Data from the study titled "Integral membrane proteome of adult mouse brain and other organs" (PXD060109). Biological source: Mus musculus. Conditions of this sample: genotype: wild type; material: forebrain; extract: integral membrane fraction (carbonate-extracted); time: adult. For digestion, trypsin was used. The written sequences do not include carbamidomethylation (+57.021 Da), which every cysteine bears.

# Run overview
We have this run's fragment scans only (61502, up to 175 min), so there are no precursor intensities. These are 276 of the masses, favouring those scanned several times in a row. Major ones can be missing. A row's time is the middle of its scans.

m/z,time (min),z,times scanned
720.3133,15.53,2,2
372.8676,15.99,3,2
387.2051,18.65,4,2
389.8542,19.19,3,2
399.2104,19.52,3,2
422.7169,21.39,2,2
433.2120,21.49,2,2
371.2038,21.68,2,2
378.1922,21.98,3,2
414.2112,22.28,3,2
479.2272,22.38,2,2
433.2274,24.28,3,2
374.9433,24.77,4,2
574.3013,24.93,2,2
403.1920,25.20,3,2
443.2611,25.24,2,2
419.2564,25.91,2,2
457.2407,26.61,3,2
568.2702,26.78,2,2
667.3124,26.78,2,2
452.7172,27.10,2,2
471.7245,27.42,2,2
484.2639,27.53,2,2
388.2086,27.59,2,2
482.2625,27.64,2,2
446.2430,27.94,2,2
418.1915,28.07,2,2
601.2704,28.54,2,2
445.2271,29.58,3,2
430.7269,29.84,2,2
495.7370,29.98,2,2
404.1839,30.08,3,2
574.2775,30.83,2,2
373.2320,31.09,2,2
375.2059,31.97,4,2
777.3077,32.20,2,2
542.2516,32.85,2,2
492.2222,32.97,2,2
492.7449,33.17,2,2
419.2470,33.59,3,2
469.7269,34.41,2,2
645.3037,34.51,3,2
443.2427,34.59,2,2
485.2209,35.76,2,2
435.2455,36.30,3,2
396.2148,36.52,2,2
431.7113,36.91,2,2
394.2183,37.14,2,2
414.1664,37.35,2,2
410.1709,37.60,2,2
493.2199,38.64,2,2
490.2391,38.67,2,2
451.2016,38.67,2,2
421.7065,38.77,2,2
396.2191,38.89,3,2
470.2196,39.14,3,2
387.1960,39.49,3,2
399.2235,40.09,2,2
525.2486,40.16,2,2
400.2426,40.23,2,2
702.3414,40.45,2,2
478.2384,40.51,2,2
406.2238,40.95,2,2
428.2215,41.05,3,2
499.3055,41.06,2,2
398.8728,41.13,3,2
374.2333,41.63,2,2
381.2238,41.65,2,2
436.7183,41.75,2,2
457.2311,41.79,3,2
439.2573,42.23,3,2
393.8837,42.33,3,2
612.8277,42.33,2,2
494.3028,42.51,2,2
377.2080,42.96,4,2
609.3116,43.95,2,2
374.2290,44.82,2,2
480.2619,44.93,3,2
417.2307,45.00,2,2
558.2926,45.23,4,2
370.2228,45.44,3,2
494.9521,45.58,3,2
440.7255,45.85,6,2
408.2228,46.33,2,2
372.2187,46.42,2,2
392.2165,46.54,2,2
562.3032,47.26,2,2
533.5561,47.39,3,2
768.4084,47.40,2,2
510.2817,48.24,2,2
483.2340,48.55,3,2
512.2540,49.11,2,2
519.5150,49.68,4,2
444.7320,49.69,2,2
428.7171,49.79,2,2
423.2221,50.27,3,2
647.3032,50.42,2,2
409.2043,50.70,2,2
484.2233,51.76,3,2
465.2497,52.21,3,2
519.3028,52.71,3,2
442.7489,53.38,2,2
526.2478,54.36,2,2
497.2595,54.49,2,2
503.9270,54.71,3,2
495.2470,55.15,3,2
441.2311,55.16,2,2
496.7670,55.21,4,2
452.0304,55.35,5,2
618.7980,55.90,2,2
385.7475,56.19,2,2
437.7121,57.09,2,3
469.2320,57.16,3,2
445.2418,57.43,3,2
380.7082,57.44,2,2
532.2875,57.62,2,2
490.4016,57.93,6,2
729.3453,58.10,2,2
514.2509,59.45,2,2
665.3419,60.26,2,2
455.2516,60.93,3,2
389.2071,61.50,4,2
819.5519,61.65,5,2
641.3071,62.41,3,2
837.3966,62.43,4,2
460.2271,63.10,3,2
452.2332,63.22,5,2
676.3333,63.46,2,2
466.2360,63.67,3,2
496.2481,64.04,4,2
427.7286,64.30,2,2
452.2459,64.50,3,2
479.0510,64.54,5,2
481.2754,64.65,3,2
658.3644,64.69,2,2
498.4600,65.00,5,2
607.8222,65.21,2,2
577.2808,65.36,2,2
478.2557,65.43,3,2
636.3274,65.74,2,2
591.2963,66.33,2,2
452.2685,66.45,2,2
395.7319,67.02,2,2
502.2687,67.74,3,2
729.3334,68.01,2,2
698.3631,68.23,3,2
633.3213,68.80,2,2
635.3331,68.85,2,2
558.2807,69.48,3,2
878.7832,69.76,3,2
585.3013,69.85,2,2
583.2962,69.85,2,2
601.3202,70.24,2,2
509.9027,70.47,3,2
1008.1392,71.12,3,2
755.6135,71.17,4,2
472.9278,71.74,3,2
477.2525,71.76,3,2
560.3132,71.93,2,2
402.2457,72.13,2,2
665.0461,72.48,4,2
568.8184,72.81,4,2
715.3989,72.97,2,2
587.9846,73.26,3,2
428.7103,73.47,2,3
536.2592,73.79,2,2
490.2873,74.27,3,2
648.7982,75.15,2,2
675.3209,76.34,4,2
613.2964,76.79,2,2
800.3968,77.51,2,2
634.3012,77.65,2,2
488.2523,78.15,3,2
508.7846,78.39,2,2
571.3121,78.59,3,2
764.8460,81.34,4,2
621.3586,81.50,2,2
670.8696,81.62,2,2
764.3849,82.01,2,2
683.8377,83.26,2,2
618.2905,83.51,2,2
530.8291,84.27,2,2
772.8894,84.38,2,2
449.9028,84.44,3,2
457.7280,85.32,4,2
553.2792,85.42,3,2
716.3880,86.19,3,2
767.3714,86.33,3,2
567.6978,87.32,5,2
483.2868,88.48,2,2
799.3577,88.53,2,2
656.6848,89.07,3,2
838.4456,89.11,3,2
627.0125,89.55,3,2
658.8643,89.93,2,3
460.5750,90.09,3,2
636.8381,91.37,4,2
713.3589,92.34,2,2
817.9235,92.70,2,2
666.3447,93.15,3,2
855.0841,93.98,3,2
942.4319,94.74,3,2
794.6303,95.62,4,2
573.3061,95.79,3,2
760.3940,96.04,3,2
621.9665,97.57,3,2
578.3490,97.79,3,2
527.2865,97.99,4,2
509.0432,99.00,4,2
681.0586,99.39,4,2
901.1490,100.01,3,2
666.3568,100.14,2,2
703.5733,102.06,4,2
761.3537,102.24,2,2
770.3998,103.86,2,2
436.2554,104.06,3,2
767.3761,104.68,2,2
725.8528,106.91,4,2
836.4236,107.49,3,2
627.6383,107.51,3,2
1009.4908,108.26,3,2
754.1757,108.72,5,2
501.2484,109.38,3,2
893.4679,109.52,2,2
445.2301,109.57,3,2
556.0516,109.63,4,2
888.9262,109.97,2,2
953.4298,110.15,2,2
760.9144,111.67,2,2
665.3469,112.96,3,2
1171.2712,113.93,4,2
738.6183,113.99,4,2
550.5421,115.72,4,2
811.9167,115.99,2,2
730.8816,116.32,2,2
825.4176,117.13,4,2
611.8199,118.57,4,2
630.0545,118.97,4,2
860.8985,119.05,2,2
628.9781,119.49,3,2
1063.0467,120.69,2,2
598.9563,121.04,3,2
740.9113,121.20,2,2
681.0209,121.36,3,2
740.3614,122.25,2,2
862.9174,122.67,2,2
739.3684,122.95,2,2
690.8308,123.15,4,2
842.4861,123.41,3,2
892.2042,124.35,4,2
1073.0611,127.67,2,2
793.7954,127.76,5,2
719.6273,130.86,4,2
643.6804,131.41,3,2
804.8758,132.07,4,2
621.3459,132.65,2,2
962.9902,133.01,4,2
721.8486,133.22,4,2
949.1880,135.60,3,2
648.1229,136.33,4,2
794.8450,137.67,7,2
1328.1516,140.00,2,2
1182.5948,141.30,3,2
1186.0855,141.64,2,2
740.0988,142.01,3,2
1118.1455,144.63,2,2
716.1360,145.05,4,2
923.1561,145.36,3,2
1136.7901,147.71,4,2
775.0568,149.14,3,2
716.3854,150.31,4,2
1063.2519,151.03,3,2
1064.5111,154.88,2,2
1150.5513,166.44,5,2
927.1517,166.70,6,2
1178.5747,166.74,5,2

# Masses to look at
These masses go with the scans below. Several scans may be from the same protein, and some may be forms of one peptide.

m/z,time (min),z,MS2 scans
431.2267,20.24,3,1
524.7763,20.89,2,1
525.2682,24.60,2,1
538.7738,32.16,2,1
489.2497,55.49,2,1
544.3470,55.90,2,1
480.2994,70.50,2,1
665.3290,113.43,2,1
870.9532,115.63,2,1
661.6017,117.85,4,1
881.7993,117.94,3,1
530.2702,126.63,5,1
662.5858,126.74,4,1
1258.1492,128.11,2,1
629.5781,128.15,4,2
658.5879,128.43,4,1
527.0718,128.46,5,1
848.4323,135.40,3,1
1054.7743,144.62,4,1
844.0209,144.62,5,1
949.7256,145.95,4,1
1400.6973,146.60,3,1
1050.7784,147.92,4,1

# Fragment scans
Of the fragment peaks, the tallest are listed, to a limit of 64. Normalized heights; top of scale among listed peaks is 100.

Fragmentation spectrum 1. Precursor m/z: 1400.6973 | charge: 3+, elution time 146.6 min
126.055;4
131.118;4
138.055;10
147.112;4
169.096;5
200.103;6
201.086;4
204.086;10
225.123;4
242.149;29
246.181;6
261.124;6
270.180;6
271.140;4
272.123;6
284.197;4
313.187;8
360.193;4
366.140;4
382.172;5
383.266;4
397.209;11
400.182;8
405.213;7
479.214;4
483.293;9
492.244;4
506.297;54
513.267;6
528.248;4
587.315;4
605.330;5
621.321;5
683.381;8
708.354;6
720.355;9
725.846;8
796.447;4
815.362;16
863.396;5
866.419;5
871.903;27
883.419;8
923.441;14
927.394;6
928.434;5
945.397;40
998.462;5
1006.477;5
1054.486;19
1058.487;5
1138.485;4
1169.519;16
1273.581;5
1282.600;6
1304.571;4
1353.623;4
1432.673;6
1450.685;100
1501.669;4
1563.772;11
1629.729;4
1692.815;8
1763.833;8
What each peak is:
- 147.112: y1
- 169.096: internal-PA
- 200.103: internal-QA
- 201.086: internal-AE
- 225.123: b2-NH3
- 242.149: b2
- 246.181: y2
- 261.124: internal-PY
- 270.180: internal-LVG
- 271.140: internal-QAA
- 272.123: internal-AAE
- 284.197: internal-GII
- 313.187: internal-IQA
- 360.193: internal-PYV
- 383.266: internal-LLVG
- 397.209: internal-PALD
- 400.182: internal-QAAE
- 405.213: b3
- 479.214: internal-YSLD
- 492.244: b4
- 506.297: y4
- 528.248: internal-PALDM
- 587.315: b5-H2O
- 605.330: b5
- 621.321: y5
- 708.354: y6
- 720.355: b6
- 725.846: y14^2
- 866.419: y8
- 883.419: b7
- 923.441: y9
- 1054.486: y10
- 1169.519: y11
- 1273.581: b10
- 1282.600: y12
- 1353.623: y13
- 1432.673: y14-H2O
- 1450.685: y14
- 1501.669: b12
- 1563.772: y15
- 1629.729: b13
- 1692.815: y16
- 1763.833: y17
Assignment: LQYSLDYDFQNNQLLVGIIQAAELPALDMGGTSDPYVK
Conf.: 99%
Lower-ranked matches: none close
From: Synaptotagmin-1 (Syt1, P46096)

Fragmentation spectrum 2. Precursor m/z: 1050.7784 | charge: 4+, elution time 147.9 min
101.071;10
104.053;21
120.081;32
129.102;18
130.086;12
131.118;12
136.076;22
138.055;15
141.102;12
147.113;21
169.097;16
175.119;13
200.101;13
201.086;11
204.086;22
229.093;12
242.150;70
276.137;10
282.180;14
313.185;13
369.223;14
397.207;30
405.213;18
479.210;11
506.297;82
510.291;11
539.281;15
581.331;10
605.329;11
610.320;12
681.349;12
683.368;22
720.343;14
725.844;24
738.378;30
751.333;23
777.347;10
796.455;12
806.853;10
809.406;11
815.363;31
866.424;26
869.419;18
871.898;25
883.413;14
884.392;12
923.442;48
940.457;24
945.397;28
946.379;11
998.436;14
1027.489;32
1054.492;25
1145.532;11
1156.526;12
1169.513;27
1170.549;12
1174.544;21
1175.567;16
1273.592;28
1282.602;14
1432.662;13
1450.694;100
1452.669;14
Same neutral mass as scan 1, at another charge. Shared peaks include scan 1's y4, y8, y9, y10, y11, y12, y14 and y14^2.
What each peak is:
- 101.071: immonium Q
- 104.053: immonium M
- 120.081: immonium F
- 129.102: y1-H2O
- 130.086: y1-NH3
- 136.076: immonium Y
- 141.102: internal-PA-CO
- 147.113: y1
- 169.097: internal-PA
- 200.101: internal-QA
- 201.086: internal-AE
- 229.093: internal-NN
- 242.150: b2
- 276.137: internal-FQ
- 282.180: internal-LPA
- 313.185: internal-IQA
- 397.207: internal-PALD
- 405.213: b3
- 479.210: internal-YSLD
- 506.297: y4
- 605.329: b5
- 720.343: b6
- 725.844: y14^2
- 809.406: y7
- 866.424: y8
- 883.413: b7
- 923.442: y9
- 998.436: b8
- 1054.492: y10
- 1145.532: b9
- 1169.513: y11
- 1273.592: b10
- 1282.602: y12
- 1432.662: y14-H2O
- 1450.694: y14
Assignment: LQYSLDYDFQNNQLLVGIIQAAELPALDMGGTSDPYVK
Conf.: 90%
Lower-ranked matches: none close
From: Synaptotagmin-1 (Syt1, P46096)

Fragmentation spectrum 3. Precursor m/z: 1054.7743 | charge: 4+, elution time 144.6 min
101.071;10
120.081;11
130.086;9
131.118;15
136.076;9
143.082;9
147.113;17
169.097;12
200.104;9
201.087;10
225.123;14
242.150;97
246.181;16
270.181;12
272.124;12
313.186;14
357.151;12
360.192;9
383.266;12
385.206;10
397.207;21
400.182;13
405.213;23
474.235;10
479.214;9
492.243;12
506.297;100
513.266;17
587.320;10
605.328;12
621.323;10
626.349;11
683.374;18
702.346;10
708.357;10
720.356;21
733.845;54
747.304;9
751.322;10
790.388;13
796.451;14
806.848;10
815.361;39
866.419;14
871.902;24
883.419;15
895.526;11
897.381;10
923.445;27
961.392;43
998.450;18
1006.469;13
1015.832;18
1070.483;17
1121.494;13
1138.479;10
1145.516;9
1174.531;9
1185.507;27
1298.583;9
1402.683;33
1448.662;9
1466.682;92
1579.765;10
Against scan 2, the neutral mass is about 15.98 Da heavier. Recurring here: scan 2's b6, b7, b8, b9, y1, y4, y8 and y9. Moved by the same mass, divided by the ion's charge: that scan's y10 to 1070.483, y11 to 1185.507, y12 to 1298.583, y14 to 1466.682, y14^2 to 733.845.
What each peak is:
- 101.071: immonium Q
- 120.081: immonium F
- 130.086: y1-NH3
- 136.076: immonium Y
- 143.082: internal-AA
- 147.113: y1
- 169.097: internal-PA
- 200.104: internal-QA
- 201.087: internal-AE
- 225.123: b2-NH3
- 242.150: b2
- 246.181: y2
- 270.181: internal-LVG
- 272.124: internal-AAE
- 313.186: internal-IQA
- 357.151: internal-QNN
- 360.192: internal-PYV
- 383.266: internal-LLVG
- 385.206: internal-AAEL
- 397.207: internal-PALD
- 400.182: internal-QAAE
- 405.213: b3
- 474.235: b4-H2O
- 479.214: internal-YSLD
- 492.243: b4
- 506.297: y4
- 587.320: b5-H2O
- 605.328: b5
- 621.323: y5
- 702.346: b6-H2O
- 708.357: y6
- 720.356: b6
- 733.845: y14^2
- 790.388: y15^2
- 866.419: y8
- 883.419: b7
- 923.445: y9
- 998.450: b8
- 1070.483: y10
- 1145.516: b9
- 1185.507: y11
- 1298.583: y12
- 1402.683: y14-CH4SO
- 1448.662: y14-H2O
- 1466.682: y14
- 1579.765: y15
Assignment: LQYSLDYDFQNNQLLVGIIQAAELPALDM(ox)GGTSDPYVK
Conf.: 99%
Lower-ranked matches: none close
From: Synaptotagmin-1 (Syt1, P46096)

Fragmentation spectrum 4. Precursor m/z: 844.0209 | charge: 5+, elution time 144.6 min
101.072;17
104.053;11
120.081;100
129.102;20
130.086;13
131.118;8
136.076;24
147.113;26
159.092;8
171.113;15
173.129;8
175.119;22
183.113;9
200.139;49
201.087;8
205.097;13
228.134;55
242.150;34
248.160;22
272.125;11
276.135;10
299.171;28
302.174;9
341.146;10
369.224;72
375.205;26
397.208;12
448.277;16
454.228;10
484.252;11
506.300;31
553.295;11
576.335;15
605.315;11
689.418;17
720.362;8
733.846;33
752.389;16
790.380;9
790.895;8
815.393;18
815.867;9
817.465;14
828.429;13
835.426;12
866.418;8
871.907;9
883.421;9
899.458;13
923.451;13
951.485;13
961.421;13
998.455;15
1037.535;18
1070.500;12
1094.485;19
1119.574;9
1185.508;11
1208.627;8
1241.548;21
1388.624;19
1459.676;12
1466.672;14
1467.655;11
The same neutral mass as scan 3, at another charge and at about the same time. Shared peaks include scan 3's y4, y8, y9, y10, y11, y14, y14^2 and y15^2.
What each peak is:
- 101.072: immonium Q
- 104.053: immonium M
- 120.081: immonium F
- 129.102: y1-H2O
- 130.086: y1-NH3
- 136.076: immonium Y
- 147.113: y1
- 242.150: b2
- 272.125: internal-AAE
- 397.208: internal-PALD
- 506.300: y4
- 720.362: b6
- 733.846: y14^2
- 790.380: y15^2
- 866.418: y8
- 883.421: b7
- 923.451: y9
- 998.455: b8
- 1070.500: y10
- 1185.508: y11
- 1466.672: y14
Assignment: LQYSLDYDFQNNQLLVGIIQAAELPALDM(ox)GGTSDPYVK
Conf.: 90%
Lower-ranked matches: none close
From: Synaptotagmin-1 (Syt1, P46096)

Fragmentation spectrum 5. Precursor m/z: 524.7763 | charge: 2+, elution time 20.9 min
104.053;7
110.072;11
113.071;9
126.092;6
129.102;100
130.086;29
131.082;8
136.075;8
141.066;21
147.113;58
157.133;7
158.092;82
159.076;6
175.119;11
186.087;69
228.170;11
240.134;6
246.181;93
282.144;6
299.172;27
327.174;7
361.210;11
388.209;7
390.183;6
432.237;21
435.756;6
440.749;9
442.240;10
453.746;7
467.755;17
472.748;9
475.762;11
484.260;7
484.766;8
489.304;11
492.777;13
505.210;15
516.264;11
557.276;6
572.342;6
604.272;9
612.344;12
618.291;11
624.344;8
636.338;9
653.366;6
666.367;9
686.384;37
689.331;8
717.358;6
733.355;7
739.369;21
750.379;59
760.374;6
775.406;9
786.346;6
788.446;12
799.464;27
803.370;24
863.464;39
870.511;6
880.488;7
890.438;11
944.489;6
What each peak is:
- 104.053: immonium M
- 129.102: y1-H2O
- 130.086: y1-NH3
- 147.113: y1
- 158.092: a2
- 186.087: b2
- 228.170: y2-H2O
- 246.181: y2
- 282.144: b3-NH3
- 299.172: b3
- 361.210: y3
- 390.183: internal-NM(ox)K
- 432.237: y7^2
- 435.756: y8-CH4SO^2
- 467.755: y8^2
- 489.304: y4
- 492.777: parent-CH4SO^2
- 505.210: internal-NM(ox)KD
- 516.264: parent-NH3^2
- 572.342: y5-CH4SO
- 624.344: b6-CH4SO
- 636.338: y5
- 686.384: y6-CH4SO
- 733.355: y6-NH3
- 739.369: b7-CH4SO
- 750.379: y6
- 786.346: b7-NH3
- 799.464: y7-CH4SO
- 803.370: b7
- 863.464: y7
Assignment: NAINM(ox)KDVK
Conf.: 99%
Lower-ranked matches: none close
From: Synaptotagmin-1 (Syt1, P46096)

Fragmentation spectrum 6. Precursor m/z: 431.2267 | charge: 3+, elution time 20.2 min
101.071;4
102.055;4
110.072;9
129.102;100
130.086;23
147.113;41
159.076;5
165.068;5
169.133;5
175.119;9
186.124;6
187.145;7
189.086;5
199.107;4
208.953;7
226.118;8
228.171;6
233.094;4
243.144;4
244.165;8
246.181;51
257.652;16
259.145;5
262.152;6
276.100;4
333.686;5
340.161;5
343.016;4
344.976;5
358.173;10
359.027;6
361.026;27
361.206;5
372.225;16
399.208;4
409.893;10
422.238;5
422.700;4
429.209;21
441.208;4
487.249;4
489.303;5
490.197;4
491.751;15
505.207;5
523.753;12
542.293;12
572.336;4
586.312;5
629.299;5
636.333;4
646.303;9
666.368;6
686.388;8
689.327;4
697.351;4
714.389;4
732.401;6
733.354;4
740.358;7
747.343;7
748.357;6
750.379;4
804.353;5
Compared with scan 5, this peptide measures about 243.12 Da heavier. The peaks in common include scan 5's y1, y2, y3, y4, y5 and y6. Moved by the same mass: scan 5's b2 to 429.209 (b5 here), b3 to 542.293 (b6 here).
What each peak is:
- 129.102: y1-H2O
- 130.086: y1-NH3
- 147.113: y1
- 226.118: b3-NH3
- 228.171: y2-H2O
- 243.144: b3
- 246.181: y2
- 340.161: b4-H2O
- 358.173: b4
- 361.206: y3
- 409.893: parent-CH4SO^3
- 429.209: b5
- 489.303: y4
- 505.207: internal-NM(ox)KD
- 523.753: b10^2
- 542.293: b6
- 572.336: y5-CH4SO
- 636.333: y5
- 733.354: y6-NH3
- 750.379: y6
Assignment: GGKN(deam)AINM(ox)KDVK
Conf.: 98%
Lower-ranked matches: none close
From: Synaptotagmin-1 (Syt1, P46096)

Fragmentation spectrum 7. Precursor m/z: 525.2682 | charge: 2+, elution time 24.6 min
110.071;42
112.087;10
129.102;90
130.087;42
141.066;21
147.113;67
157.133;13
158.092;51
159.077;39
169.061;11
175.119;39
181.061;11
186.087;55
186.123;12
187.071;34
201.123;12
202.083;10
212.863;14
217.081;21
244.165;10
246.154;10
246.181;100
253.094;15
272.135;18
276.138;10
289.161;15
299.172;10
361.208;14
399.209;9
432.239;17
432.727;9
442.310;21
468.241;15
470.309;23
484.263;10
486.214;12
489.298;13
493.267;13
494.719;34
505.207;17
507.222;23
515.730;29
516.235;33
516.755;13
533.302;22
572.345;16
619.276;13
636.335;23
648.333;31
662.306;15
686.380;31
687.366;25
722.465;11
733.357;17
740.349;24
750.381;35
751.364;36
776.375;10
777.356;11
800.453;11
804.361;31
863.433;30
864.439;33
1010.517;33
Compared with scan 5, the neutral mass is about 0.98 Da heavier. Shared peaks include that scan's b2, b3, y1, y2, y3, y4 and y5. Shifted by that mass, divided by the ion's charge: scan 5's b7 to 804.361, y6 to 751.364, y7 to 864.439, y7^2 to 432.727, y8^2 to 468.241.
What each peak is:
- 129.102: y1-H2O
- 130.087: y1-NH3
- 147.113: y1
- 158.092: a2
- 169.061: b2-NH3
- 186.087: b2
- 246.181: y2
- 299.172: b3
- 361.208: y3
- 432.727: y7^2
- 468.241: y8^2
- 489.298: y4
- 493.267: parent-CH4SO^2
- 516.755: parent-NH3^2
- 636.335: y5
- 687.366: y6-CH4SO
- 733.357: y6-H2O
- 751.364: y6
- 800.453: y7-CH4SO
- 804.361: b7
- 864.439: y7
Assignment: NAIN(deam)M(ox)KDVK
Conf.: 99%
Lower-ranked matches: none close
From: Synaptotagmin-1 (Syt1, P46096)

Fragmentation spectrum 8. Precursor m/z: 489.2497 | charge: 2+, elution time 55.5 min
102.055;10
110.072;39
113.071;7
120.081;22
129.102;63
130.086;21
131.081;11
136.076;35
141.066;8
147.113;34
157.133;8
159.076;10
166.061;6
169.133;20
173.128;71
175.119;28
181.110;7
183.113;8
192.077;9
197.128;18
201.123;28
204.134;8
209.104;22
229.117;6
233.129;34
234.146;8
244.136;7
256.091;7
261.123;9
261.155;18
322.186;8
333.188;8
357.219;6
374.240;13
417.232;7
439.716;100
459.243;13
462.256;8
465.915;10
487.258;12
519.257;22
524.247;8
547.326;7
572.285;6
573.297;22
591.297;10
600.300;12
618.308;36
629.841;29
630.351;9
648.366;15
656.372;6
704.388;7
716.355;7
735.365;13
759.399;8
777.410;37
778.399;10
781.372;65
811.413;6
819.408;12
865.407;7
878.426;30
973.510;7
What each peak is:
- 102.055: immonium E
- 129.102: y1-H2O
- 130.086: y1-NH3
- 136.076: immonium Y
- 147.113: y1
- 169.133: a2
- 197.128: b2
- 204.134: y2
- 261.155: y3
- 374.240: y4
- 439.716: y8^2
- 600.300: y6-H2O
- 618.308: y6
- 781.372: y7
- 878.426: y8
Assignment: VPYS(fo)ELGGK
Conf.: 90%
Lower-ranked matches: none close
From: Synaptotagmin-1 (Syt1, P46096)

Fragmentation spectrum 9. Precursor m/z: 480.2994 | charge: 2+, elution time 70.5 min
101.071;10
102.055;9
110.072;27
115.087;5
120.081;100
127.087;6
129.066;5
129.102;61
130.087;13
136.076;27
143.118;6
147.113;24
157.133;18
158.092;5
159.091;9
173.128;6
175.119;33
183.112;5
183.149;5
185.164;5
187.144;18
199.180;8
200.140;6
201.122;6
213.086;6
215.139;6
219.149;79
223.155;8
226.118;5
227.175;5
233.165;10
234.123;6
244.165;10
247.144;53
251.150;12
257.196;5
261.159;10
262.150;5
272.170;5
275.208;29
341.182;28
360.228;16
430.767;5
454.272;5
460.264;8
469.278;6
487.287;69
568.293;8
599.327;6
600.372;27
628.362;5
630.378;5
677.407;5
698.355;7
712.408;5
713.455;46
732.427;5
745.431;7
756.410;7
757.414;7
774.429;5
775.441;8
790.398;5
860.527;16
What each peak is:
- 120.081: immonium F
- 129.102: y1-H2O
- 130.087: y1-NH3
- 147.113: y1
- 199.180: internal-LL-CO
- 213.086: internal-PD
- 219.149: a2
- 227.175: internal-LL
- 233.165: internal-FL-CO
- 247.144: b2
- 257.196: y2-H2O
- 261.159: internal-FL
- 275.208: y2
- 341.182: internal-PDK
- 360.228: b3
- 430.767: y7^2
- 469.278: y4-H2O
- 487.287: y4
- 600.372: y5
- 713.455: y6
- 860.527: y7
Assignment: VFLLPDKK
Conf.: 99%
Lower-ranked matches: none close
From: Synaptotagmin-1 (Syt1, P46096) (or a close relative)

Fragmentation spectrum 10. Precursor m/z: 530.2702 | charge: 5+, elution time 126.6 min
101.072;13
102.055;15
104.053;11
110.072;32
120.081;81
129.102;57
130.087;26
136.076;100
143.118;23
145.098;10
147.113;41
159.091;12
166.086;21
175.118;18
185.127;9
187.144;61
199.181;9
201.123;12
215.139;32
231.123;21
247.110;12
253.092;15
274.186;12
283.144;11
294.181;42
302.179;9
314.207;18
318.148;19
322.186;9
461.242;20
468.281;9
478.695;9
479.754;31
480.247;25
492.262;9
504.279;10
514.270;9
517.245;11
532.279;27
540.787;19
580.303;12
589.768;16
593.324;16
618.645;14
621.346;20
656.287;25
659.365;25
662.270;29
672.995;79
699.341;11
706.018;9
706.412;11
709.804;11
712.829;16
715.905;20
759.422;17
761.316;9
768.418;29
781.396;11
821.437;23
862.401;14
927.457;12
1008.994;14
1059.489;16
What each peak is:
- 102.055: immonium E
- 104.053: immonium M
- 110.072: immonium H
- 120.081: immonium F
- 129.102: y1-H2O
- 130.087: y1-NH3
- 136.076: immonium Y
- 147.113: y1
- 187.144: a2
- 215.139: b2
- 247.110: internal-VM(ox)
- 253.092: internal-HD
- 294.181: y2
- 314.207: b3
- 318.148: internal-VM(ox)A
- 461.242: b4
- 468.281: b5-CH4SO
- 479.754: y8^2
- 480.247: y4
- 514.270: b5-H2O
- 532.279: b5
- 580.303: y14^3
- 593.324: y5
- 618.645: y15^3
- 672.995: y16^3
- 706.018: y17^3
- 706.412: y6
- 821.437: y7
- 927.457: y15^2
- 1008.994: y16^2
Assignment: TLVM(ox)AVYDFDRFSKHDIIGEFK
Conf.: 99%
Lower-ranked matches: none close
From: Synaptotagmin-1 (Syt1, P46096)

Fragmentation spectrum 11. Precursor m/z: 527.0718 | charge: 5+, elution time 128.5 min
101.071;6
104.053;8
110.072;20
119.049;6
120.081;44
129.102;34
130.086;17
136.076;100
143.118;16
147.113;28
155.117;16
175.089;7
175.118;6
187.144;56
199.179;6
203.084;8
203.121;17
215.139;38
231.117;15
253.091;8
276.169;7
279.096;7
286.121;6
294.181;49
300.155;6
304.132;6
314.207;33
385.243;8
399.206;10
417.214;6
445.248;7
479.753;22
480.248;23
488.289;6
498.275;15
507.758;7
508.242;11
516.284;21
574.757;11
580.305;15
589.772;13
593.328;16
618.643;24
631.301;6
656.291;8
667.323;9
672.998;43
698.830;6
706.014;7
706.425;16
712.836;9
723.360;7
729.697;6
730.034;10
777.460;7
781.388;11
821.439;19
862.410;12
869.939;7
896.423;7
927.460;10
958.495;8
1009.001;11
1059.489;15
Relative to scan 10, the neutral mass is about 15.99 Da lighter. Shared peaks include that scan's y7, y8^2, y14^3, y15^2, y15^3, y16^2, y16^3 and y17^3. Moved by the same mass: that scan's b4 to 445.248, b5 to 516.284.
What each peak is:
- 104.053: immonium M
- 110.072: immonium H
- 120.081: immonium F
- 129.102: y1-H2O
- 130.086: y1-NH3
- 136.076: immonium Y
- 147.113: y1
- 175.089: internal-MA-CO
- 187.144: a2
- 203.084: internal-MA
- 203.121: internal-VM-CO
- 215.139: b2
- 231.117: internal-VM
- 253.091: internal-HD
- 276.169: y2-H2O
- 279.096: internal-YD
- 294.181: y2
- 300.155: internal-IGE
- 314.207: b3
- 445.248: b4
- 479.753: y8^2
- 480.248: y4
- 488.289: a5
- 498.275: b5-H2O
- 516.284: b5
- 580.305: y14^3
- 593.328: y5
- 618.643: y15^3
- 672.998: y16^3
- 706.014: y17^3
- 729.697: y18^3
- 730.034: y18^3 M+1
- 821.439: y7
- 927.460: y15^2
- 958.495: y8
- 1009.001: y16^2
Assignment: TLVMAVYDFDRFSKHDIIGEFK
Conf.: 99%
Lower-ranked matches: none close
From: Synaptotagmin-1 (Syt1, P46096)

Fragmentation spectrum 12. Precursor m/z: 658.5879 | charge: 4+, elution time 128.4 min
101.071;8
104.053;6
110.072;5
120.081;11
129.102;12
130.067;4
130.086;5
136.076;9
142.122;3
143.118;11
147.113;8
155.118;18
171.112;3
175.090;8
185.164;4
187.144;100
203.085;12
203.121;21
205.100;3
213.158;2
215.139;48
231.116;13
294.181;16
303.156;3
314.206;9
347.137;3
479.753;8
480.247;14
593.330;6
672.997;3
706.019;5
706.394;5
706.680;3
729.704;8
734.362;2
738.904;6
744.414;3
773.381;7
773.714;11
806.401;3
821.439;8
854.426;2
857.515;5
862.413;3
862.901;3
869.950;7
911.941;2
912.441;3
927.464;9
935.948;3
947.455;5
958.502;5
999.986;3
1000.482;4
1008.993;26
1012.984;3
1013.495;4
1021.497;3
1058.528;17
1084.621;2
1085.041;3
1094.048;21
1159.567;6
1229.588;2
Same neutral mass as scan 11, in a different charge state and at about the same time. Recurring here: scan 11's y7, y8, y8^2, y15^2, y16^2, y16^3, y17^3 and y18^3.
What each peak is:
- 104.053: immonium M
- 110.072: immonium H
- 120.081: immonium F
- 129.102: y1-H2O
- 130.086: y1-NH3
- 136.076: immonium Y
- 143.118: internal-AV-CO
- 147.113: y1
- 171.112: internal-AV
- 175.090: internal-MA-CO
- 185.164: internal-LV-CO
- 187.144: a2
- 203.085: internal-MA
- 203.121: internal-VM-CO
- 213.158: internal-LV
- 215.139: b2
- 231.116: internal-VM
- 294.181: y2
- 314.206: b3
- 479.753: y8^2
- 480.247: y4
- 593.330: y5
- 672.997: y16^3
- 706.019: y17^3
- 729.704: y18^3
- 738.904: y12^2
- 773.381: b13^2
- 806.401: y20^3
- 821.439: y7
- 869.950: y14^2
- 927.464: y15^2
- 958.502: y8
- 999.986: y16-H2O^2
- 1000.482: y16-NH3^2
- 1008.993: y16^2
- 1058.528: y17^2
- 1085.041: y18-H2O^2
- 1094.048: y18^2
- 1159.567: y19^2
Assignment: TLVMAVYDFDRFSKHDIIGEFK
Conf.: 99%
Lower-ranked matches: none close
From: Synaptotagmin-1 (Syt1, P46096)

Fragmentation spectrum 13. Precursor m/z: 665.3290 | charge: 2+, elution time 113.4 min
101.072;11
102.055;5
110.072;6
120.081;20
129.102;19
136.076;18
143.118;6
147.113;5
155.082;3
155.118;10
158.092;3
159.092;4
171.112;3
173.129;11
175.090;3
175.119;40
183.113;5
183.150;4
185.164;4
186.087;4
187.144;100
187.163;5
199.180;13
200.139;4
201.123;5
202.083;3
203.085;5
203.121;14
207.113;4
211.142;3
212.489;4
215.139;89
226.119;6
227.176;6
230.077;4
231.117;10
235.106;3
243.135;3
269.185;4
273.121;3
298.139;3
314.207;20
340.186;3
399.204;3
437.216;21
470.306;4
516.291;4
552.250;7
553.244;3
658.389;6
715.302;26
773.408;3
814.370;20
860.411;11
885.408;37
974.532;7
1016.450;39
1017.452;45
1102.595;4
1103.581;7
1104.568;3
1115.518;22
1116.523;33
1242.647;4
Compared with scan 11, the neutral mass is about 1301.68 Da lighter. Shared peaks include that scan's b2, b3 and b5.
What each peak is:
- 120.081: immonium F
- 136.076: immonium Y
- 143.118: internal-AV-CO
- 158.092: y1-NH3
- 171.112: internal-AV
- 175.090: internal-MA-CO
- 175.119: y1
- 187.144: a2
- 203.085: internal-MA
- 203.121: internal-VM-CO
- 215.139: b2
- 231.117: internal-VM
- 273.121: y2-NH3
- 314.207: b3
- 437.216: y3
- 516.291: b5
- 715.302: y5
- 814.370: y6
- 885.408: y7
- 1016.450: y8
- 1017.452: y8 M+1
- 1115.518: y9
Assignment: TLVMAVYDFDR
Conf.: 99%
Lower-ranked matches: none close
From: Synaptotagmin-1 (Syt1, P46096)

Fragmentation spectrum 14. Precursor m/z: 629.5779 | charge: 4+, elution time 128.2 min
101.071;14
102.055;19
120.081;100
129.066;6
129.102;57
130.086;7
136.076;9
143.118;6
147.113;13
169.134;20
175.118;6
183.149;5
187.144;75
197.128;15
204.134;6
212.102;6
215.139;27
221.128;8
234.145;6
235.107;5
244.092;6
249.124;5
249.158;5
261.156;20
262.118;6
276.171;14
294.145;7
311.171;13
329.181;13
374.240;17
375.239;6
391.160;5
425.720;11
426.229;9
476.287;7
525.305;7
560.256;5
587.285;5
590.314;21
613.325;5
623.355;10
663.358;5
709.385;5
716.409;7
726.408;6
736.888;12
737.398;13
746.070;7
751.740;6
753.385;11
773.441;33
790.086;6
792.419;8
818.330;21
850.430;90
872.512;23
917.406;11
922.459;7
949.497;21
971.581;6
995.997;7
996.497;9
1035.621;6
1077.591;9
Against scan 8, the neutral mass is about 1537.80 Da heavier. The peaks in common include scan 8's y1, y2, y3 and y4.
What each peak is:
- 101.071: immonium Q
- 102.055: immonium E
- 120.081: immonium F
- 129.102: y1-H2O
- 130.086: y1-NH3
- 136.076: immonium Y
- 147.113: y1
- 187.144: a2
- 197.128: b2-H2O
- 204.134: y2
- 212.102: internal-NP
- 215.139: b2
- 221.128: internal-FT-CO
- 244.092: internal-NE
- 249.124: internal-FT
- 261.156: y3
- 262.118: internal-FN
- 276.171: internal-FK
- 311.171: b3-H2O
- 329.181: b3
- 374.240: y4
- 375.239: internal-FKV
- 391.160: internal-FNE
- 425.720: y8^2
- 476.287: internal-TFKV
- 525.305: b5
- 587.285: internal-PVFNE
- 590.314: y6
- 663.358: y12^2
- 736.888: y13^2
- 850.430: y8
- 922.459: y16^2
- 949.497: y9
- 995.997: y17^2
- 996.497: y17^2 M+1
- 1077.591: y10
Assignment: TLNPVFNEQFTFKVPYSELGGK
Conf.: 99%
Lower-ranked matches: none close
From: Synaptotagmin-1 (Syt1, P46096)
Another precursor seems to contribute: M(ox)QVNAEEVVVGDLVEIK (3+, m/z 630.00): y7 773.441, b7 818.330, y8 872.512, b8 917.406, y9 971.581

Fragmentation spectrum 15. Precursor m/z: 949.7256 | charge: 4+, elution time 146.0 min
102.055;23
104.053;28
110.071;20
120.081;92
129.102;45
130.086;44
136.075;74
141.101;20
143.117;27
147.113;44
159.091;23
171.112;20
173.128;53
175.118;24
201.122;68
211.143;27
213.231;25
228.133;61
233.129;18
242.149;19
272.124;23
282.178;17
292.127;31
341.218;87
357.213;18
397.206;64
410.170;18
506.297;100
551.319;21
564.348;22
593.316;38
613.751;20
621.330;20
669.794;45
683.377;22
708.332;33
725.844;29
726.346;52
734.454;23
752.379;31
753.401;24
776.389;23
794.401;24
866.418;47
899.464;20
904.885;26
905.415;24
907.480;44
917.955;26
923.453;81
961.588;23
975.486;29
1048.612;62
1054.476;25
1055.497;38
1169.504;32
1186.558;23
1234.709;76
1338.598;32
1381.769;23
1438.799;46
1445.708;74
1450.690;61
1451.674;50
Compared with scan 1, the neutral mass is about 404.20 Da lighter. The peaks in common include that scan's y4, y5, y8, y9, y10, y11, y14 and y14^2.
What each peak is:
- 102.055: immonium E
- 104.053: immonium M
- 120.081: immonium F
- 129.102: y1-H2O
- 130.086: y1-NH3
- 136.075: immonium Y
- 147.113: y1
- 173.128: a2
- 201.122: b2
- 272.124: internal-AAE
- 397.206: internal-PALD
- 506.297: y4
- 621.330: y5
- 725.844: y14^2
- 866.418: y8
- 917.955: y18^2
- 923.453: y9
- 1054.476: y10
- 1169.504: y11
- 1338.598: b11
- 1450.690: y14
- 1451.674: b12
Assignment: SLDYDFQNNQLLVGIIQAAELPALDMGGTSDPYVK
Conf.: 90%
Lower-ranked matches: none close
From: Synaptotagmin-1 (Syt1, P46096)

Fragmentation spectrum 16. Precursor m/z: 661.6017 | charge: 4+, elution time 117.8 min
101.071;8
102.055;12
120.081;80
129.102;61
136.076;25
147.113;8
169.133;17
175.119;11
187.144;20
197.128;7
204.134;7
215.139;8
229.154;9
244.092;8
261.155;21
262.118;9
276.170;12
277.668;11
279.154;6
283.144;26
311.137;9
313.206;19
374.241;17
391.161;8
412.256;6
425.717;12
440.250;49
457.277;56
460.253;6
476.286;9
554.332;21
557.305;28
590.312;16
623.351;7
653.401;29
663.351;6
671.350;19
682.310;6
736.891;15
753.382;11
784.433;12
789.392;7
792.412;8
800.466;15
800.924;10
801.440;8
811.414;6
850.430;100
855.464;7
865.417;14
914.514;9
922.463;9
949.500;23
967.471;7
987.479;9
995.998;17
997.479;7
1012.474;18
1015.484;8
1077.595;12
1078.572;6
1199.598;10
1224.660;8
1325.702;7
Compared with scan 14, this peptide measures about 128.10 Da heavier. Shared peaks include scan 14's y8, y8^2, y9, y10, y12^2, y13^2, y16^2 and y17^2. Moved by the same mass: scan 14's b3 to 457.277 (b4 here), b5 to 653.401 (b6 here).
What each peak is:
- 101.071: immonium Q
- 102.055: immonium E
- 120.081: immonium F
- 129.102: y1-H2O
- 136.076: immonium Y
- 147.113: y1
- 169.133: internal-PV-CO
- 187.144: internal-TL-CO
- 197.128: internal-PV
- 204.134: y2
- 215.139: internal-TL
- 244.092: internal-NE
- 261.155: y3
- 262.118: internal-FN
- 276.170: internal-FK
- 277.668: b5^2
- 374.241: y4
- 391.161: internal-FNE
- 425.717: y8^2
- 440.250: b4-NH3
- 457.277: b4
- 476.286: internal-TFKV
- 554.332: b5
- 590.312: y6
- 653.401: b6
- 663.351: y12^2
- 736.891: y13^2
- 753.382: y7
- 792.412: y14-NH3^2
- 800.466: b7
- 800.924: y14^2
- 850.430: y8
- 914.514: b8
- 922.463: y16^2
- 949.500: y9
- 987.479: y17-NH3^2
- 995.998: y17^2
- 1077.595: y10
- 1224.660: y11
- 1325.702: y12
Assignment: KTLNPVFNEQFTFKVPYSELGGK
Conf.: 99%
Lower-ranked matches: none close
From: Synaptotagmin-1 (Syt1, P46096)

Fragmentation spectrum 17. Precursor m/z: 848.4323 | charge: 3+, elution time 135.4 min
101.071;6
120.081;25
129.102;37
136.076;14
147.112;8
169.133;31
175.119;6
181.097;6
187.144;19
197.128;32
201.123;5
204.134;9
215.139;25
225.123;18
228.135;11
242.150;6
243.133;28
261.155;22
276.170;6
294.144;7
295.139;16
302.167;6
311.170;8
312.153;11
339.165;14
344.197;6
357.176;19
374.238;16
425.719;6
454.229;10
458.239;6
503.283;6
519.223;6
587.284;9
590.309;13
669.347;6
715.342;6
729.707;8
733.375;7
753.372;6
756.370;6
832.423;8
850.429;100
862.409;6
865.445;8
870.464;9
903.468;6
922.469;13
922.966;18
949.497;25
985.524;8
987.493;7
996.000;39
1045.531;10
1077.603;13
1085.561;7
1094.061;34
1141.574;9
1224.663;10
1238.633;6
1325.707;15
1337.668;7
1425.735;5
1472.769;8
Compared with scan 14, the neutral mass is about 27.99 Da heavier. Shared peaks include that scan's y4, y6, y8, y8^2, y9, y10, y16^2 and y17^2. Moved by the same mass: that scan's b2 to 243.133, b3 to 357.176.
What each peak is:
- 101.071: immonium Q
- 120.081: immonium F
- 129.102: y1-H2O
- 136.076: immonium Y
- 147.112: y1
- 169.133: internal-PV-CO
- 197.128: internal-PV
- 204.134: y2
- 215.139: a2
- 225.123: b2-H2O
- 228.135: internal-LN
- 243.133: b2
- 261.155: y3
- 276.170: internal-FK
- 311.170: internal-NPV
- 339.165: b3-H2O
- 344.197: internal-PVF
- 357.176: b3
- 374.238: y4
- 425.719: y8^2
- 454.229: b4
- 458.239: internal-NPVF
- 503.283: y5
- 519.223: internal-FNEQ
- 587.284: internal-PVFNE
- 590.309: y6
- 715.342: internal-PVFNEQ
- 729.707: y19^3
- 753.372: y7
- 832.423: y8-H2O
- 850.429: y8
- 865.445: y15^2
- 922.469: y16^2
- 922.966: y16^2 M+1
- 949.497: y9
- 987.493: y17-NH3^2
- 996.000: y17^2
- 1045.531: y18^2
- 1077.603: y10
- 1085.561: y19-NH3^2
- 1094.061: y19^2
- 1224.663: y11
- 1325.707: y12
- 1472.769: y13
Assignment: (fo)-TLNPVFNEQFTFKVPYSELGGK
Conf.: 70%
Lower-ranked matches: T(fo)LNPVFNEQFTFKVPYSELGGK (15%)
The site of the modification is ambiguous.
From: Synaptotagmin-1 (Syt1, P46096)

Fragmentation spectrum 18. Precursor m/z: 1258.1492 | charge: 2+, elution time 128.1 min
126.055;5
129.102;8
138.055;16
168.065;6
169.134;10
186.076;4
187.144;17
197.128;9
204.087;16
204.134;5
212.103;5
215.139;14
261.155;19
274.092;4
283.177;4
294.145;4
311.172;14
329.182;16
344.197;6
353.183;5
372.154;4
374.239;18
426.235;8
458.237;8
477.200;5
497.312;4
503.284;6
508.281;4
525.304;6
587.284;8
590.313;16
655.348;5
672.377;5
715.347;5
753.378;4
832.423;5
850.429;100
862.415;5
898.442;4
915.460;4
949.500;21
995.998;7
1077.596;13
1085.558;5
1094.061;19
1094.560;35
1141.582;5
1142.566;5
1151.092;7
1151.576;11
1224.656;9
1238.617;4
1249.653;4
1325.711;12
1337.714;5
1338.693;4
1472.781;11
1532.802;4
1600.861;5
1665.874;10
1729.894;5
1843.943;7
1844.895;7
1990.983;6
The same neutral mass as scan 14, in a different charge state and at about the same time. Shared peaks include scan 14's y2, y3, y4, y6, y8, y9, y10 and y17^2.
What each peak is:
- 129.102: y1-H2O
- 187.144: a2
- 197.128: b2-H2O
- 204.134: y2
- 212.103: internal-NP
- 215.139: b2
- 261.155: y3
- 311.172: b3-H2O
- 329.182: b3
- 344.197: internal-PVF
- 372.154: internal-NEQ
- 374.239: y4
- 426.235: b4
- 458.237: internal-NPVF
- 477.200: internal-PYSE
- 497.312: a5
- 503.284: y5
- 508.281: b5-NH3
- 525.304: b5
- 587.284: internal-PVFNE
- 590.313: y6
- 655.348: b6-NH3
- 672.377: b6
- 715.347: internal-PVFNEQ
- 753.378: y7
- 832.423: y8-H2O
- 850.429: y8
- 898.442: b8-NH3
- 915.460: b8
- 949.500: y9
- 995.998: y17^2
- 1077.596: y10
- 1085.558: y19-NH3^2
- 1094.061: y19^2
- 1094.560: y19^2 M+1
- 1142.566: y20-NH3^2
- 1151.092: y20^2
- 1224.656: y11
- 1249.653: parent-NH3^2
- 1325.711: y12
- 1472.781: y13
- 1600.861: y14
- 1665.874: b14
- 1729.894: y15
- 1843.943: y16
- 1990.983: y17
Assignment: TLNPVFNEQFTFKVPYSELGGK
Conf.: 99%
Lower-ranked matches: none close
From: Synaptotagmin-1 (Syt1, P46096)

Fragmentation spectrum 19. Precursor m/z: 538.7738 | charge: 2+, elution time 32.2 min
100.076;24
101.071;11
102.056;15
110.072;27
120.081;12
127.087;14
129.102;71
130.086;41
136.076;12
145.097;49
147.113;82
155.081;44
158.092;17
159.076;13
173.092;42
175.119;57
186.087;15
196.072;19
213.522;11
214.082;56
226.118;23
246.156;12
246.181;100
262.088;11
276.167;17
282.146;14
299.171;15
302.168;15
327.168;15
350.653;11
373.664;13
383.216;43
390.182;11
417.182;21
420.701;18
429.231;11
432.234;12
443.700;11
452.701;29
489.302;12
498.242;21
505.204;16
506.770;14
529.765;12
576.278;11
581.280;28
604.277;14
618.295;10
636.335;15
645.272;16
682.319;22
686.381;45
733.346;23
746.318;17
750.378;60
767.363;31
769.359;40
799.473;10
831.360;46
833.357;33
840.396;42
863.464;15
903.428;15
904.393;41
Relative to scan 5, the neutral mass is about 28.00 Da heavier. Shared peaks include that scan's y1, y2, y4, y5, y6, y7 and y7^2. Shifted by that mass: scan 5's b2 to 214.082, b3 to 327.168, b7 to 831.360.
What each peak is:
- 129.102: y1-H2O
- 130.086: y1-NH3
- 147.113: y1
- 186.087: a2
- 196.072: b2-H2O
- 214.082: b2
- 246.181: y2
- 299.171: a3
- 327.168: b3
- 390.182: internal-NM(ox)K
- 432.234: y7^2
- 489.302: y4
- 505.204: internal-NM(ox)KD
- 506.770: parent-CH4SO^2
- 529.765: parent-H2O^2
- 636.335: y5
- 686.381: y6-CH4SO
- 733.346: y6-NH3
- 750.378: y6
- 767.363: b7-CH4SO
- 831.360: b7
- 863.464: y7
Assignment: (fo)-NAINM(ox)KDVK
Conf.: 85%
Lower-ranked matches: none close
From: Synaptotagmin-1 (Syt1, P46096)

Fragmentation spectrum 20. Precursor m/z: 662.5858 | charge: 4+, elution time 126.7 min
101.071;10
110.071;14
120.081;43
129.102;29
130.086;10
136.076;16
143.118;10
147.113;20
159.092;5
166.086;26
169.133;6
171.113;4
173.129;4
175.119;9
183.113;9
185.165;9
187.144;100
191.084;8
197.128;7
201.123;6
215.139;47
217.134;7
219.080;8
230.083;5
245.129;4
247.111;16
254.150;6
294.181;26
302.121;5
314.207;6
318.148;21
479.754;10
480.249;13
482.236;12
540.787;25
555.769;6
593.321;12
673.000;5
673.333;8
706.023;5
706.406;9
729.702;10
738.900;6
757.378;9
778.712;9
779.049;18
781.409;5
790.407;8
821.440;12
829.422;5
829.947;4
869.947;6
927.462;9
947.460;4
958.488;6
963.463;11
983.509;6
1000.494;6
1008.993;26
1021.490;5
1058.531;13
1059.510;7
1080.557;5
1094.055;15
The same neutral mass as scan 10, in a different charge state and at about the same time. Recurring here: that scan's y4, y6, y7, y8^2, y15^2, y16^2, y16^3 and y17^3.
What each peak is:
- 110.071: immonium H
- 120.081: immonium F
- 129.102: y1-H2O
- 130.086: y1-NH3
- 136.076: immonium Y
- 143.118: internal-AV-CO
- 147.113: y1
- 171.113: internal-AV
- 187.144: a2
- 191.084: internal-M(ox)A-CO
- 197.128: b2-H2O
- 215.139: b2
- 219.080: internal-M(ox)A
- 247.111: internal-VM(ox)
- 294.181: y2
- 314.207: b3
- 318.148: internal-VM(ox)A
- 479.754: y8^2
- 480.249: y4
- 673.000: y16^3
- 673.333: y16^3 M+1
- 706.023: y17^3
- 706.406: y6
- 729.702: y18^3
- 738.900: y12^2
- 778.712: y19^3
- 779.049: y19^3 M+1
- 821.440: y7
- 869.947: y14^2
- 927.462: y15^2
- 1008.993: y16^2
- 1058.531: y17^2
- 1094.055: y18^2
Assignment: TLVM(ox)AVYDFDRFSKHDIIGEFK
Conf.: 99%
Lower-ranked matches: none close
From: Synaptotagmin-1 (Syt1, P46096)

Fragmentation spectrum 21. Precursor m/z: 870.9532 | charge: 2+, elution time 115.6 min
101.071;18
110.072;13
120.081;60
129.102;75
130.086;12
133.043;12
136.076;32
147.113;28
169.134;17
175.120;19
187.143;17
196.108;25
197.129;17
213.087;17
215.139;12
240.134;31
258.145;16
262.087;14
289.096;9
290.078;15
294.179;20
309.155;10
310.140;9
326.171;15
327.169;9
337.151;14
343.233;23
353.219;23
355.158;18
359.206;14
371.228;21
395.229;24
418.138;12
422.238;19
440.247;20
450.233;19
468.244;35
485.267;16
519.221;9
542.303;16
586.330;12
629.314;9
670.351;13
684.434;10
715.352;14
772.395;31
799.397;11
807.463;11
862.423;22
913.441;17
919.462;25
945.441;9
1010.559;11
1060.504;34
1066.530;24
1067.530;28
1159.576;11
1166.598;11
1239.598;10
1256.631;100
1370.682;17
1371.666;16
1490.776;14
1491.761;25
What each peak is:
- 101.071: immonium Q
- 120.081: immonium F
- 129.102: a1
- 130.086: y1-NH3
- 147.113: y1
- 169.134: internal-PV-CO
- 187.143: internal-TL-CO
- 197.129: internal-PV
- 215.139: internal-TL
- 240.134: b2-H2O
- 258.145: b2
- 294.179: y2
- 343.233: a3
- 353.219: b3-H2O
- 371.228: b3
- 395.229: y3
- 468.244: b4-NH3
- 485.267: b4
- 519.221: internal-FNEQ
- 542.303: y4
- 670.351: y5
- 715.352: b12-H2O^2
- 799.397: y6
- 862.423: parent-NH3^2
- 913.441: y7
- 1060.504: y8
- 1159.576: y9
- 1239.598: y10-NH3
- 1256.631: y10
- 1370.682: y11
Assignment: K(fo)TLNPVFNEQFTFK
Conf.: 75%
Lower-ranked matches: (fo)-KTLNPVFNEQFTFK (10%)
The site of the modification is ambiguous.
From: Synaptotagmin-1 (Syt1, P46096)

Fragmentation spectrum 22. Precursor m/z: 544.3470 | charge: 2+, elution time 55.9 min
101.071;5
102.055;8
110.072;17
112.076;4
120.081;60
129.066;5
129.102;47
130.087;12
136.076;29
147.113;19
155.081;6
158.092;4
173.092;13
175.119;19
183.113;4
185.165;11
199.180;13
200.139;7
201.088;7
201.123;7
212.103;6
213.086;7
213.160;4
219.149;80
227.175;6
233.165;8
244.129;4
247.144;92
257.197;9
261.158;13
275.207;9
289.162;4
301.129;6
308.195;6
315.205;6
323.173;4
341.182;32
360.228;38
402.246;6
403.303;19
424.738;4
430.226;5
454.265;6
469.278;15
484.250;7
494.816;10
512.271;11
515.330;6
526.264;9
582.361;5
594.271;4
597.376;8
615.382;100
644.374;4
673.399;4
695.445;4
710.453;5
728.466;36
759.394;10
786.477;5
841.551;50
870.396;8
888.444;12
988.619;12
Against scan 9, this peptide measures about 128.10 Da heavier. Recurring here: that scan's b2, b3, y1 and y2. Shifted by that mass, divided by the ion's charge: that scan's y4 to 615.382 (y5 here), y5 to 728.466 (y6 here), y6 to 841.551 (y7 here), y7 to 988.619 (y8 here), y7^2 to 494.816 (y8^2 here).
What each peak is:
- 120.081: immonium F
- 129.102: y1-H2O
- 130.087: y1-NH3
- 147.113: y1
- 199.180: internal-LL-CO
- 213.086: internal-PD
- 219.149: a2
- 227.175: internal-LL
- 233.165: internal-FL-CO
- 244.129: internal-DK
- 247.144: b2
- 257.197: y2-H2O
- 261.158: internal-FL
- 275.207: y2
- 308.195: y5^2
- 341.182: internal-PDK
- 360.228: b3
- 403.303: y3
- 454.265: internal-LPDK
- 469.278: internal-PDKK
- 494.816: y8^2
- 597.376: y5-H2O
- 615.382: y5
- 710.453: y6-H2O
- 728.466: y6
- 841.551: y7
- 988.619: y8
Assignment: VFLLPDKKK
Conf.: 99%
Lower-ranked matches: none close
From: Synaptotagmin-1 (Syt1, P46096) (or a close relative)

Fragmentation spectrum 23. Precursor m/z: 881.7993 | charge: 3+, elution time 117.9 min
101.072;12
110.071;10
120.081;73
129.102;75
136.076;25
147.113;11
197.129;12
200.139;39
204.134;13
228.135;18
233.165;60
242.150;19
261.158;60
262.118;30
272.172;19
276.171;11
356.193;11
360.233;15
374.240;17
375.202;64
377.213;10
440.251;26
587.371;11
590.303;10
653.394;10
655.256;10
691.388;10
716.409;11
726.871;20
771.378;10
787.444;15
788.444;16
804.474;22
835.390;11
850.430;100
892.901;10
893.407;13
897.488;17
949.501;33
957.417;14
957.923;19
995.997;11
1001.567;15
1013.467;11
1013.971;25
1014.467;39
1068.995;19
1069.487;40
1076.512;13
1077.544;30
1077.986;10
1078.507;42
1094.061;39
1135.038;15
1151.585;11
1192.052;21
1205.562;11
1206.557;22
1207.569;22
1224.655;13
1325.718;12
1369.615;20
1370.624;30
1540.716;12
The same neutral mass as scan 16, at another charge and at about the same time. Shared peaks include scan 16's y2, y3, y4, y8, y9, y11, y12 and y17^2.
What each peak is:
- 101.072: immonium Q
- 120.081: immonium F
- 129.102: y1-H2O
- 136.076: immonium Y
- 147.113: y1
- 204.134: y2
- 228.135: internal-LGG
- 261.158: y3
- 374.240: y4
- 440.251: b4-NH3
- 653.394: b6
- 850.430: y8
- 897.488: b15^2
- 949.501: y9
- 995.997: y17^2
- 1094.061: y19^2
- 1224.655: y11
- 1325.718: y12
Assignment: KTLNPVFNEQFTFKVPYSELGGK
Conf.: 99%
Lower-ranked matches: none close
From: Synaptotagmin-1 (Syt1, P46096)
Another precursor seems to contribute: IFNIQLEDEGLYECEAENIRGK (3+, m/z 880.76): y3 360.233, b3 375.202, y6 716.409, y7 787.444, y9 1076.512, y10 1205.562

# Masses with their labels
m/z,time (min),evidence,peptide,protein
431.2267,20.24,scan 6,GGKN(deam)AINM(ox)KDVK,Syt1
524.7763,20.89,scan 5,NAINM(ox)KDVK,Syt1
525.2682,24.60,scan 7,NAIN(deam)M(ox)KDVK,Syt1
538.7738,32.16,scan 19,(fo)-NAINM(ox)KDVK,Syt1
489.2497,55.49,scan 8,VPYS(fo)ELGGK,Syt1
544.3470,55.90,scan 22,VFLLPDKKK,Syt1 (or a close relative)
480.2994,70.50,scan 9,VFLLPDKK,Syt1 (or a close relative)
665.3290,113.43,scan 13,TLVMAVYDFDR,Syt1
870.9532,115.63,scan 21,K(fo)TLNPVFNEQFTFK (site uncertain),Syt1
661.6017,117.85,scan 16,KTLNPVFNEQFTFKVPYSELGGK,Syt1
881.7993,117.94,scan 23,KTLNPVFNEQFTFKVPYSELGGK,Syt1
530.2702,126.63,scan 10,TLVM(ox)AVYDFDRFSKHDIIGEFK,Syt1
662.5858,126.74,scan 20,TLVM(ox)AVYDFDRFSKHDIIGEFK,Syt1
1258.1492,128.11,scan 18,TLNPVFNEQFTFKVPYSELGGK,Syt1
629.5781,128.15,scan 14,TLNPVFNEQFTFKVPYSELGGK,Syt1
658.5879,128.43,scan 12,TLVMAVYDFDRFSKHDIIGEFK,Syt1
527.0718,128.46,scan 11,TLVMAVYDFDRFSKHDIIGEFK,Syt1
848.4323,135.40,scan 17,(fo)-TLNPVFNEQFTFKVPYSELGGK (site uncertain),Syt1
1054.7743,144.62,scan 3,LQYSLDYDFQNNQLLVGIIQAAELPALDM(ox)GGTSDPYVK,Syt1
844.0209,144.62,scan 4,LQYSLDYDFQNNQLLVGIIQAAELPALDM(ox)GGTSDPYVK,Syt1
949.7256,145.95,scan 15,SLDYDFQNNQLLVGIIQAAELPALDMGGTSDPYVK,Syt1
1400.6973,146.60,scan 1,LQYSLDYDFQNNQLLVGIIQAAELPALDMGGTSDPYVK,Syt1
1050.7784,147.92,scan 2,LQYSLDYDFQNNQLLVGIIQAAELPALDMGGTSDPYVK,Syt1

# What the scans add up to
- Scans 1, 2, 3, 4, 5, 6, 7, 8, 9, 10, 11, 12, 13, 14, 15, 16, 17, 18, 19, 20, 21, 22 and 23: 12 peptides of Synaptotagmin-1 (Syt1, P46096). These scans cover residues 96-107, 145-191 and 200-244 of its 421 residues. 2 of the peptides could also come from a close relative.